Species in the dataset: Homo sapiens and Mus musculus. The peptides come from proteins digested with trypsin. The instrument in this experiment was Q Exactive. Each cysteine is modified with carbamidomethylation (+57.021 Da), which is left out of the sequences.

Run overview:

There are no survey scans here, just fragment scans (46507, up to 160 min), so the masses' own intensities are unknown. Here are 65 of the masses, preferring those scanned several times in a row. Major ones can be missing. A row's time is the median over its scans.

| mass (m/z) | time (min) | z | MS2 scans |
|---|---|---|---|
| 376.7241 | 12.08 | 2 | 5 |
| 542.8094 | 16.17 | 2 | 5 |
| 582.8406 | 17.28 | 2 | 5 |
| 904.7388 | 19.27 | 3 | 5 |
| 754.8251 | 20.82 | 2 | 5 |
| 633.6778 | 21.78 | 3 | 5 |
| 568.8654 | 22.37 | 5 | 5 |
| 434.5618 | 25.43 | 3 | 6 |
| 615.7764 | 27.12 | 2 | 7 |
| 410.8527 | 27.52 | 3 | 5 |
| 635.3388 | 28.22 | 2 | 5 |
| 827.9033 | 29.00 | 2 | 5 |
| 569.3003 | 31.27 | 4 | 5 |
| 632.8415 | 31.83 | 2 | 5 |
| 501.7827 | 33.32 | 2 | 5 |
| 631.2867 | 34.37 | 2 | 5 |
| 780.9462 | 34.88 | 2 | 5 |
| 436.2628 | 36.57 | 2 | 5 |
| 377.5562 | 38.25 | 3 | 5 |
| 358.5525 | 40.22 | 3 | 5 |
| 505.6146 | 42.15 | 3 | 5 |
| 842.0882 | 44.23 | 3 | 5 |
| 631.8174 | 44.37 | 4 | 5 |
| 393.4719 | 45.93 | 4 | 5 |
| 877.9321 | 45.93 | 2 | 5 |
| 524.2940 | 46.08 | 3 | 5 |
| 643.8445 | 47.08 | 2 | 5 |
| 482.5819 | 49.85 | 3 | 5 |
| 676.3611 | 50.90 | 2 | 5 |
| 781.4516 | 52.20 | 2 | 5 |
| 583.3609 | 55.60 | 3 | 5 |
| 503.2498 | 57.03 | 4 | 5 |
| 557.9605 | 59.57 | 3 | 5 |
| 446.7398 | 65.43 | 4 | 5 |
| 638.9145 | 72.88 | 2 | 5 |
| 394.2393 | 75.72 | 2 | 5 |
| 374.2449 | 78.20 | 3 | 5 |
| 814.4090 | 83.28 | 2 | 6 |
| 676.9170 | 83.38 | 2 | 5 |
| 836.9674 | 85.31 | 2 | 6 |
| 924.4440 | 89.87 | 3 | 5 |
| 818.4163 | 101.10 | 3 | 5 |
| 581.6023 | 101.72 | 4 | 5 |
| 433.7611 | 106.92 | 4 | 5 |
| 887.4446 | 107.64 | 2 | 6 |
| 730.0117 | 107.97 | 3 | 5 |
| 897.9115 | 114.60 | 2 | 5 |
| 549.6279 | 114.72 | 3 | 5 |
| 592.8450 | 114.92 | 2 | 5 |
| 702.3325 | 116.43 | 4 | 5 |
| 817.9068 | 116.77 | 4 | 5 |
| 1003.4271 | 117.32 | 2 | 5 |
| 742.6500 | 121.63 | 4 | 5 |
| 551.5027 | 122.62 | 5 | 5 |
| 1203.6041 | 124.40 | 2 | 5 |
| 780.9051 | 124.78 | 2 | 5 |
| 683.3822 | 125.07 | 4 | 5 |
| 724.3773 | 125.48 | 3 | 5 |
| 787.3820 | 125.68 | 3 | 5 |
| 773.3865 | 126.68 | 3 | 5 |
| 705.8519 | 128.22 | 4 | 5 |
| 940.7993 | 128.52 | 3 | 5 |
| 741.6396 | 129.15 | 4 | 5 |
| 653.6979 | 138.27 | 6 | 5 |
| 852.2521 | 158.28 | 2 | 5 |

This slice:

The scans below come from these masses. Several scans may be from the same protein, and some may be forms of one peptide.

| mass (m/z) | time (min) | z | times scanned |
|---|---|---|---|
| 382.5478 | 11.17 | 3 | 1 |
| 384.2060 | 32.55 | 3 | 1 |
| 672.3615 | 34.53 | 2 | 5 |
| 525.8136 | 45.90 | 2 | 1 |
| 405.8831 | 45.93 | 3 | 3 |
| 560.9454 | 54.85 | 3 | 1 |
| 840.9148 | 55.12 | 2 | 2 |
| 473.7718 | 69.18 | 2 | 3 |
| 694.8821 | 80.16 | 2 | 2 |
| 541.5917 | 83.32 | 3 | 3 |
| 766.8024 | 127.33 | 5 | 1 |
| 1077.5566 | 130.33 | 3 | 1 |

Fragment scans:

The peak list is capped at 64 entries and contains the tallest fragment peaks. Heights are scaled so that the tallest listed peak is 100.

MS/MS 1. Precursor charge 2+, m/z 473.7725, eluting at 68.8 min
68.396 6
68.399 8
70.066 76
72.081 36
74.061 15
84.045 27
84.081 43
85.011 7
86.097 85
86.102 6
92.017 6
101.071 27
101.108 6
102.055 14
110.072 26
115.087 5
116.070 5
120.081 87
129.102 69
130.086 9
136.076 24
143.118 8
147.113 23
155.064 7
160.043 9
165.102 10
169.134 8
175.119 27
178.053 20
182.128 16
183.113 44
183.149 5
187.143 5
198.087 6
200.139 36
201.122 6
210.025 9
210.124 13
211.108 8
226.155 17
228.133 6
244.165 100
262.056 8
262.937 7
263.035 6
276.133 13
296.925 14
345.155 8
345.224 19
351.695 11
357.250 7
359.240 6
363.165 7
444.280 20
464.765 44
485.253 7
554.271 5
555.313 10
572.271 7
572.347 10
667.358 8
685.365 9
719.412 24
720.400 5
Match: QVFQSLPK
Match probability: 99%
Protein: Mitochondrial import inner membrane translocase subunit TIM14 (DNAJC19, Q96DA6)
Fragment assignments: {"244.165": "y2", "120.081": "imm(F)", "86.097": "imm(L/I)", "70.066": "imm(P)", "129.102": "y1-H2O", "183.113": "int(SL-H2O)", "464.765": "prec-H2O²⁺", "84.081": "imm(K-NH3)", "200.139": "a2", "72.081": "imm(V)", "101.071": "a1", "84.045": "imm(Q-NH3)", "719.412": "y6", "147.113": "y1", "444.280": "y4", "226.155": "y2-H2O", "276.133": "int(FQ)", "210.124": "b2-H2O", "351.695": "y6-NH3²⁺", "555.313": "y5-NH3", "572.347": "y5", "130.086": "y1-NH3", "685.365": "b6-H2O", "345.155": "int(FQS-H2O)", "211.108": "b2-NH3", "363.165": "int(FQS)", "485.253": "b4-H2O", "357.250": "y3", "228.133": "b2", "201.122": "int(SL)", "101.108": "imm(K)"}

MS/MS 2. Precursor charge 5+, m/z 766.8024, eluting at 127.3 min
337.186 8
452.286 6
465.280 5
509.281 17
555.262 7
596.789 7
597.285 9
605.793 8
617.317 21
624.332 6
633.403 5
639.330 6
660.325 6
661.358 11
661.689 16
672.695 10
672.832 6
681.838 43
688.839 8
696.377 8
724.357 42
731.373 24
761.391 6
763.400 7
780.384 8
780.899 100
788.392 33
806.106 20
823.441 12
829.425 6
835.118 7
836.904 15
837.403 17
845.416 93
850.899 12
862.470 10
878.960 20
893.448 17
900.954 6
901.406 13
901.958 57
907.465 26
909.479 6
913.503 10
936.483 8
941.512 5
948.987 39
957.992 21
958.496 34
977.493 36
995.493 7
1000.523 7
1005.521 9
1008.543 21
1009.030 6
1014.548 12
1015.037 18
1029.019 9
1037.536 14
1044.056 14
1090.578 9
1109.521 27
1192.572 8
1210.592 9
Match: MAVAAREGDAHPLGALPVGTLINNVESEPGRGAQYIR
Match probability: 90%
Protein: Large ribosomal subunit protein uL2m (MRPL2, Q5T653)
Fragment assignments: {"780.899": "b16²⁺", "845.416": "y15²⁺", "901.958": "y16²⁺", "681.838": "y12²⁺", "724.357": "b15²⁺", "948.987": "b20-H2O²⁺", "958.496": "y17²⁺", "788.392": "y14²⁺", "1109.521": "b11", "907.465": "b19²⁺", "731.373": "y13²⁺", "957.992": "b20²⁺", "617.317": "y11²⁺", "878.960": "b18²⁺", "837.403": "y15-NH3²⁺+i", "509.281": "y9²⁺", "893.448": "y16-NH3²⁺", "836.904": "y15-NH3²⁺", "1037.536": "y19²⁺", "901.406": "b9", "823.441": "b25³⁺", "1014.548": "b21²⁺", "1005.521": "b21-H2O²⁺", "1029.019": "y19-NH3²⁺", "688.839": "b14²⁺", "1000.523": "y9-NH3", "555.262": "b11²⁺", "763.400": "prec-NH3⁵⁺", "639.330": "y17³⁺", "829.425": "b17²⁺", "660.325": "b13²⁺", "452.286": "int(PLGAL)", "1009.030": "y18²⁺", "672.832": "y12-H2O²⁺"}

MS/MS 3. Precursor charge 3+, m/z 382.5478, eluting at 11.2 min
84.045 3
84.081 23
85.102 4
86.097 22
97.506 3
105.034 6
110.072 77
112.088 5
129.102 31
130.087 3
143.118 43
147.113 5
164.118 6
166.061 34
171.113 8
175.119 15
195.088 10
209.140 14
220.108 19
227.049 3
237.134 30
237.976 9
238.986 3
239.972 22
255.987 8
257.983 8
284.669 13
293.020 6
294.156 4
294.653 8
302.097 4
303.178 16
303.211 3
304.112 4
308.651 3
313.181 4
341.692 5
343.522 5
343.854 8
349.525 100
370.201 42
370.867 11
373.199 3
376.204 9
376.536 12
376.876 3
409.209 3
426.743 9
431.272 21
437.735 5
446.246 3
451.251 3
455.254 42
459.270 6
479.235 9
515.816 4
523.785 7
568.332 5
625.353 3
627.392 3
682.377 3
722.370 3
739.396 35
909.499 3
Match: VHGIGGGHKQR
Match probability: 99%
Protein: Large ribosomal subunit protein uL2m (MRPL2, Q5T653)
Fragment assignments: {"349.525": "y10³⁺", "110.072": "imm(H)", "143.118": "int(GI-CO)", "370.201": "y7²⁺", "455.254": "y9²⁺", "739.396": "y7", "237.134": "b2", "84.081": "imm(K-NH3)", "86.097": "imm(L/I)", "431.272": "y3", "303.178": "y2", "175.119": "y1", "209.140": "a2", "284.669": "y4²⁺", "195.088": "int(HG)", "426.743": "y8²⁺", "171.113": "int(GI)", "523.785": "y10²⁺", "341.692": "y6²⁺", "112.088": "imm(R-NH3)", "568.332": "y4", "313.181": "y5²⁺", "294.156": "b3", "625.353": "y5", "909.499": "y9", "376.876": "prec-NH3³⁺", "682.377": "y6", "84.045": "imm(Q-NH3)", "722.370": "y7-NH3"}

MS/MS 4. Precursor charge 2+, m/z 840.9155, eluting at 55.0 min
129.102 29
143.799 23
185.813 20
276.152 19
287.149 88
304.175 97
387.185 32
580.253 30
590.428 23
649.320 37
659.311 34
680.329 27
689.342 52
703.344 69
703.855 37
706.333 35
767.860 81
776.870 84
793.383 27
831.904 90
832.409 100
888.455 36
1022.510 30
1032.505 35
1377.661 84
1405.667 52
Match: FRPEETKSGPFEEK
Match probability: 99%
Protein: Large ribosomal subunit protein uL2m (MRPL2, Q5T653)
Fragment assignments: {"832.409": "prec-NH3²⁺", "304.175": "b2", "831.904": "prec-H2O²⁺", "287.149": "b2-NH3", "1377.661": "y12", "767.860": "b13²⁺", "703.344": "b12²⁺", "689.342": "y12²⁺", "1405.667": "b12", "649.320": "y5", "888.455": "b7", "706.333": "y6", "1032.505": "b9", "659.311": "b5", "387.185": "y3-H2O", "1022.510": "y9", "129.102": "y1-H2O", "680.329": "y12-H2O²⁺", "793.383": "y7", "276.152": "y2"}

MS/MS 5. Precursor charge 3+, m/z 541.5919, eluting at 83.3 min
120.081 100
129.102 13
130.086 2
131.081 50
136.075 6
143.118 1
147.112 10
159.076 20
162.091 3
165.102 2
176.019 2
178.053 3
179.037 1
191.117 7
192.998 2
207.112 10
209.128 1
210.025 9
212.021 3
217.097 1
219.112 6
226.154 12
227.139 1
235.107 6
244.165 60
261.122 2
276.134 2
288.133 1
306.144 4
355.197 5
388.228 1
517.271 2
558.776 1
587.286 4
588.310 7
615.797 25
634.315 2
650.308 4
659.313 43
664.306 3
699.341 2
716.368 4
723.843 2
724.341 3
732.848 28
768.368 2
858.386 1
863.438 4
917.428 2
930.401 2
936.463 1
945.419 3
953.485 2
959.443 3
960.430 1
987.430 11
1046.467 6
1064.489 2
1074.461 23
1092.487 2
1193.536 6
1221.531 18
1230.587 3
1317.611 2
Match: SAFSGGYYRGGFEPK
Match probability: 99%
Protein: Mitochondrial import inner membrane translocase subunit TIM14 (DNAJC19, Q96DA6)
Fragment assignments: {"120.081": "imm(F)", "244.165": "y2", "131.081": "a2", "659.313": "y12²⁺", "732.848": "y13²⁺", "615.797": "y11²⁺", "159.076": "b2", "129.102": "y1-H2O", "226.154": "y2-H2O", "207.112": "int(FS-CO)", "147.112": "y1", "191.117": "int(AF-CO)", "136.075": "imm(Y)", "1046.467": "b10", "235.107": "int(FS)", "219.112": "int(AF)", "355.197": "y3-H2O", "587.286": "y10²⁺", "650.308": "y12-H2O²⁺", "306.144": "b3", "1230.587": "y11", "724.341": "y13-NH3²⁺", "1317.611": "y12", "130.086": "y1-NH3", "634.315": "y6", "723.843": "y13-H2O²⁺", "768.368": "y14²⁺", "953.485": "y8", "558.776": "y9²⁺", "936.463": "y8-NH3", "217.097": "int(FS-H2O)", "288.133": "b3-H2O", "227.139": "y2-NH3"}

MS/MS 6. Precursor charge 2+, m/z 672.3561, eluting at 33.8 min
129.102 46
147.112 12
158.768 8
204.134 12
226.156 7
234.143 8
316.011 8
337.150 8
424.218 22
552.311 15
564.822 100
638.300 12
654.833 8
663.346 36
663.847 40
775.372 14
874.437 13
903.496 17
Match: not identified

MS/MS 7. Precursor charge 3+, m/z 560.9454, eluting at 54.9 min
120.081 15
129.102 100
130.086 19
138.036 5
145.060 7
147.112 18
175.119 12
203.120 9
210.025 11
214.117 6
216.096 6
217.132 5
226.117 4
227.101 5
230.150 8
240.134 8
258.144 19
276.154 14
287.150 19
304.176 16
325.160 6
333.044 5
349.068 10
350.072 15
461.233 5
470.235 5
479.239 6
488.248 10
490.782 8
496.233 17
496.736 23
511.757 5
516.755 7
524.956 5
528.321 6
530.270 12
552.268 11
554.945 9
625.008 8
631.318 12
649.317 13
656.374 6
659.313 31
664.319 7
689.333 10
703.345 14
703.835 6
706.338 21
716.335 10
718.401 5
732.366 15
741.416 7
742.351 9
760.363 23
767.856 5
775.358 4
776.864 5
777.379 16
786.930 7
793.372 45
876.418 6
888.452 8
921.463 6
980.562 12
The same neutral mass as scan 4, at another charge and at about the same time. The peaks in common include that scan's b7, b12²⁺, b13²⁺, y2, y5, y6, y7 and y12²⁺.
Match: FRPEETKSGPFEEK
Match probability: 99%
Protein: Large ribosomal subunit protein uL2m (MRPL2, Q5T653)
Fragment assignments: {"129.102": "y1-H2O", "793.372": "y7", "659.313": "b5", "760.363": "b6", "706.338": "y6", "130.086": "y1-NH3", "287.150": "b2-NH3", "258.144": "y2-H2O", "147.112": "y1", "304.176": "b2", "120.081": "imm(F)", "732.366": "a6", "703.345": "b12²⁺", "276.154": "y2", "649.317": "y5", "631.318": "a5", "530.270": "b4", "552.268": "y4", "689.333": "y12²⁺", "488.248": "b8²⁺", "742.351": "b6-H2O", "554.945": "prec-H2O³⁺", "888.452": "b7", "230.150": "int(TK)", "145.060": "int(SG)", "516.755": "b9²⁺", "325.160": "y5²⁺", "921.463": "y8", "479.239": "b8-H2O²⁺", "511.757": "y9²⁺", "767.856": "b13²⁺", "461.233": "y8²⁺", "227.101": "int(PE)", "775.358": "y7-H2O"}

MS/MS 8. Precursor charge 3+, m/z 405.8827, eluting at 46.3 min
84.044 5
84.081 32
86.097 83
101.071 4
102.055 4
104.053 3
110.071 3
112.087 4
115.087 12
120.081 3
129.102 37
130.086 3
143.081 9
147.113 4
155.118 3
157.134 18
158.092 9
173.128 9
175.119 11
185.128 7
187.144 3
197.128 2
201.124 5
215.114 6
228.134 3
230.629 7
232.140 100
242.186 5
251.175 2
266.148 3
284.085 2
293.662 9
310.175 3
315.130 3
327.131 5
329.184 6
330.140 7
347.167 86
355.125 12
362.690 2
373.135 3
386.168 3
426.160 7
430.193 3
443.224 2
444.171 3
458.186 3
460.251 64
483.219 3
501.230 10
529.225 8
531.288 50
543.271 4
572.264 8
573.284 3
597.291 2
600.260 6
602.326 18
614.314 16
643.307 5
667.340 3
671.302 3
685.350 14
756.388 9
Match: EKENIADQLR
Match probability: 90%
Protein: Golgb1 protein (Golgb1, B2RWW2, Mus musculus)
Fragment assignments: {"86.097": "imm(L/I)", "531.288": "y4", "84.081": "imm(K-NH3)", "602.326": "y5", "614.314": "b5", "685.350": "b6", "175.119": "y1", "501.230": "b4", "158.092": "y1-NH3", "84.044": "imm(E-H2O)", "102.055": "a1", "101.071": "imm(Q)", "112.087": "imm(R-NH3)", "483.219": "b4-H2O", "315.130": "int(ADQ)", "667.340": "b6-H2O", "266.148": "y4²⁺", "597.291": "b5-NH3"}

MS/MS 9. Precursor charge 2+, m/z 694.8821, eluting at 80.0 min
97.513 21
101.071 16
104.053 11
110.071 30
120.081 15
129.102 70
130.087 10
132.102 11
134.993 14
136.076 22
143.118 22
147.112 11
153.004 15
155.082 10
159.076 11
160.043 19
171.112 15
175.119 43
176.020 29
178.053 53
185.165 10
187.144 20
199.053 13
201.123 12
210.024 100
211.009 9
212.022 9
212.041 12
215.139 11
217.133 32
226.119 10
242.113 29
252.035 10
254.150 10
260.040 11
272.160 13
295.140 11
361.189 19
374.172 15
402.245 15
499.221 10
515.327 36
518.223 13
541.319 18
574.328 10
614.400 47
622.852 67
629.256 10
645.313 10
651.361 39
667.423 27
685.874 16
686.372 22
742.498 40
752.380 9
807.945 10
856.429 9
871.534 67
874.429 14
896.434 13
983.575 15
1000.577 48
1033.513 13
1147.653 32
Match: SGPFEEKVIQVR
Match probability: 99%
Protein: Large ribosomal subunit protein uL2m (MRPL2, Q5T653)
Fragment assignments: {"871.534": "y7", "622.852": "y10²⁺", "1000.577": "y8", "614.400": "y5", "175.119": "y1", "742.498": "y6", "651.361": "y11²⁺", "515.327": "y4", "1147.653": "y9", "242.113": "b3", "686.372": "prec-NH3²⁺", "101.071": "imm(Q)", "685.874": "prec-H2O²⁺", "374.172": "int(PFE)", "402.245": "y3", "120.081": "imm(F)", "874.429": "b8", "518.223": "b5", "629.256": "b6-H2O", "155.082": "int(GP)", "574.328": "y9²⁺"}

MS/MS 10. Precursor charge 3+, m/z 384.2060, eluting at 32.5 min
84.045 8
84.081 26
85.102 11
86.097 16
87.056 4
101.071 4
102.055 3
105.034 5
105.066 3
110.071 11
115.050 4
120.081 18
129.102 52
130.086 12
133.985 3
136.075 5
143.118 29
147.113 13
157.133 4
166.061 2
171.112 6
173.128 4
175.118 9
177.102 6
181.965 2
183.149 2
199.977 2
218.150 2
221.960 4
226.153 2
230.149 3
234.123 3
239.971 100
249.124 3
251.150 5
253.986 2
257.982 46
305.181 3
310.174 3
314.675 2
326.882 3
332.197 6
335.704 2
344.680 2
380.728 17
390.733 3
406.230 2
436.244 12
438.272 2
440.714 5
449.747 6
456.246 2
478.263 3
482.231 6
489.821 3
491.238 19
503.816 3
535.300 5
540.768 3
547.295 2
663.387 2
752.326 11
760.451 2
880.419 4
Match: GGFEPKMTKR
Match probability: 90%
Protein: Mitochondrial import inner membrane translocase subunit TIM14 (DNAJC19, Q96DA6)
Fragment assignments: {"84.081": "imm(K-NH3)", "120.081": "imm(F)", "380.728": "y6²⁺", "436.244": "y7-H2O²⁺", "175.118": "y1", "84.045": "imm(E-H2O)", "332.197": "y5²⁺", "535.300": "y4", "87.056": "a2", "115.050": "b2", "102.055": "imm(E)", "234.123": "a3", "663.387": "y5", "547.295": "y9²⁺", "760.451": "y6"}

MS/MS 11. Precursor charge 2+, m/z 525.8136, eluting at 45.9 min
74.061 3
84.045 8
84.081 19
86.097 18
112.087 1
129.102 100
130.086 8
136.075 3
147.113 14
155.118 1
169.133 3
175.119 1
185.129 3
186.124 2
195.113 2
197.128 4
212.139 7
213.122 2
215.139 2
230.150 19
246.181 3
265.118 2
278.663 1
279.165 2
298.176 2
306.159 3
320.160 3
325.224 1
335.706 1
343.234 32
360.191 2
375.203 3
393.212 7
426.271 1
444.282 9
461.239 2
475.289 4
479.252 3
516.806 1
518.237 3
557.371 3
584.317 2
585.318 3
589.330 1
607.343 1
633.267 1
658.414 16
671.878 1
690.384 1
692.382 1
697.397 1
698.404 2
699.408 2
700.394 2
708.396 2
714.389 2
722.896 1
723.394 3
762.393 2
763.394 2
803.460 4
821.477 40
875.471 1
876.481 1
Match: TKYTITPVK
Match probability: 99%
Protein: Large ribosomal subunit protein uL2m (MRPL2, Q5T653)
Fragment assignments: {"129.102": "y1-H2O", "821.477": "y7", "343.234": "y3", "230.150": "b2", "84.081": "imm(K-NH3)", "86.097": "imm(L/I)", "658.414": "y6", "147.113": "y1", "444.282": "y4", "130.086": "y1-NH3", "212.139": "b2-H2O", "393.212": "b3", "475.289": "y8²⁺", "197.128": "int(PV)", "803.460": "y7-H2O", "74.061": "a1", "169.133": "int(PV-CO)", "375.203": "b3-H2O", "479.252": "int(YTIT)", "136.075": "imm(Y)", "246.181": "y2", "265.118": "int(YT)", "215.139": "int(TI)", "298.176": "int(TPV)", "708.396": "b6", "213.122": "b2-NH3", "690.384": "b6-H2O", "325.224": "y3-H2O", "607.343": "b5", "426.271": "y4-H2O", "516.806": "prec-H2O²⁺", "589.330": "b5-H2O"}

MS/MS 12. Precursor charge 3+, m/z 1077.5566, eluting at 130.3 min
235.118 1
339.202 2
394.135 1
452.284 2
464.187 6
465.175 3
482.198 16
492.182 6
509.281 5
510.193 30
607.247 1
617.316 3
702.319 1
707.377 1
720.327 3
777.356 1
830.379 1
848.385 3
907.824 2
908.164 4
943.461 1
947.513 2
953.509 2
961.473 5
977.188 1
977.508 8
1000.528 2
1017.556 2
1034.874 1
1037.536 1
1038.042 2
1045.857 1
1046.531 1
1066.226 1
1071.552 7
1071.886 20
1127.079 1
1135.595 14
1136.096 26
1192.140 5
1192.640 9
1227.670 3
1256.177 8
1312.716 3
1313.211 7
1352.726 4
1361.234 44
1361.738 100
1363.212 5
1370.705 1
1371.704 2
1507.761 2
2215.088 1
Relative to scan 2, the neutral mass is about 599.33 Da lighter. The peaks in common include scan 2's y9²⁺, y11²⁺ and y19²⁺. Shifted by that mass: scan 2's b11 to 510.193 (b5 here).
Match: EGDAHPLGALPVGTLINNVESEPGRGAQYIR
Match probability: 90%
Protein: Large ribosomal subunit protein uL2m (MRPL2, Q5T653)
Fragment assignments: {"1361.738": "y26²⁺+i", "1361.234": "y26²⁺", "510.193": "b5", "1136.096": "y21²⁺+i", "1071.886": "prec-NH3³⁺", "482.198": "a5", "1135.595": "y21²⁺", "1192.640": "y22²⁺+i", "1256.177": "y24²⁺", "1313.211": "y25²⁺+i", "1071.552": "prec-H2O³⁺", "492.182": "b5-H2O", "961.473": "b10", "509.281": "y9²⁺", "1192.140": "y22²⁺", "1352.726": "y26-NH3²⁺", "720.327": "b7", "1312.716": "y25²⁺", "848.385": "b9", "1227.670": "y23²⁺", "617.316": "y11²⁺", "1038.042": "y19²⁺+i", "452.284": "int(PLGAL)", "1000.528": "y9-NH3", "339.202": "int(PLGA)", "1017.556": "y9", "1037.536": "y19²⁺", "943.461": "b10-H2O", "977.188": "y28³⁺", "235.118": "int(HP)", "777.356": "b8", "830.379": "b9-H2O", "1127.079": "y21-NH3²⁺", "607.247": "b6", "707.377": "y6", "702.319": "b7-H2O"}

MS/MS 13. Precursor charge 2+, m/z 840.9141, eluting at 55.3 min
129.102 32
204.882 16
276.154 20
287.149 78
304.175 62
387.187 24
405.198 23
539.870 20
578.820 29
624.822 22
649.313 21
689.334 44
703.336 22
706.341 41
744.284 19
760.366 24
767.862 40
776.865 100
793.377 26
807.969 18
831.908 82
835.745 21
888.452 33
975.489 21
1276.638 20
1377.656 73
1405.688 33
The same neutral mass as scan 7, at another charge and at about the same time. The peaks in common include scan 7's b7, b12²⁺, b13²⁺, y2, y5, y6, y7 and y12²⁺.
Match: FRPEETKSGPFEEK
Match probability: 99%
Protein: Large ribosomal subunit protein uL2m (MRPL2, Q5T653)
Fragment assignments: {"831.908": "prec-H2O²⁺", "287.149": "b2-NH3", "1377.656": "y12", "304.175": "b2", "689.334": "y12²⁺", "706.341": "y6", "767.862": "b13²⁺", "1405.688": "b12", "888.452": "b7", "129.102": "y1-H2O", "793.377": "y7", "387.187": "y3-H2O", "760.366": "b6", "405.198": "y3", "703.336": "b12²⁺", "975.489": "b8", "649.313": "y5", "276.154": "y2", "1276.638": "b11"}

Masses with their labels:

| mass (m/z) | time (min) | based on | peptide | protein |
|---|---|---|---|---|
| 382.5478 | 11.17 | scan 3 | VHGIGGGHKQR | MRPL2 |
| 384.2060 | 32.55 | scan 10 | GGFEPKMTKR | DNAJC19 |
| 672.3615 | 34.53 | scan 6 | unknown | - |
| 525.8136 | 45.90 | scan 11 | TKYTITPVK | MRPL2 |
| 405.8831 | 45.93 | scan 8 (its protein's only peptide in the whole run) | EKENIADQLR | Golgb1 (rests on one peptide) |
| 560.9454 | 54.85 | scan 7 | FRPEETKSGPFEEK | MRPL2 |
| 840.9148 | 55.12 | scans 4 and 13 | FRPEETKSGPFEEK | MRPL2 |
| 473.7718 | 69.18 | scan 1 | QVFQSLPK | DNAJC19 |
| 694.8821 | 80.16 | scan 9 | SGPFEEKVIQVR | MRPL2 |
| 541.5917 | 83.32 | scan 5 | SAFSGGYYRGGFEPK | DNAJC19 |
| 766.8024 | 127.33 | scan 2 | MAVAAREGDAHPLGALPVGTLINNVESEPGRGAQYIR | MRPL2 |
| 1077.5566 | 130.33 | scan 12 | EGDAHPLGALPVGTLINNVESEPGRGAQYIR | MRPL2 |

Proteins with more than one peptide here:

- Scans 1, 5 and 10: 3 peptides of Mitochondrial import inner membrane translocase subunit TIM14 (DNAJC19, Q96DA6). These scans cover residues 35-61 of its 116 residues.
- Scans 2, 3, 4, 7, 9, 11, 12 and 13: 6 peptides of Large ribosomal subunit protein uL2m (MRPL2, Q5T653). These scans cover residues 70-78, 93-103, 112-130 and 172-208 of its 305 residues.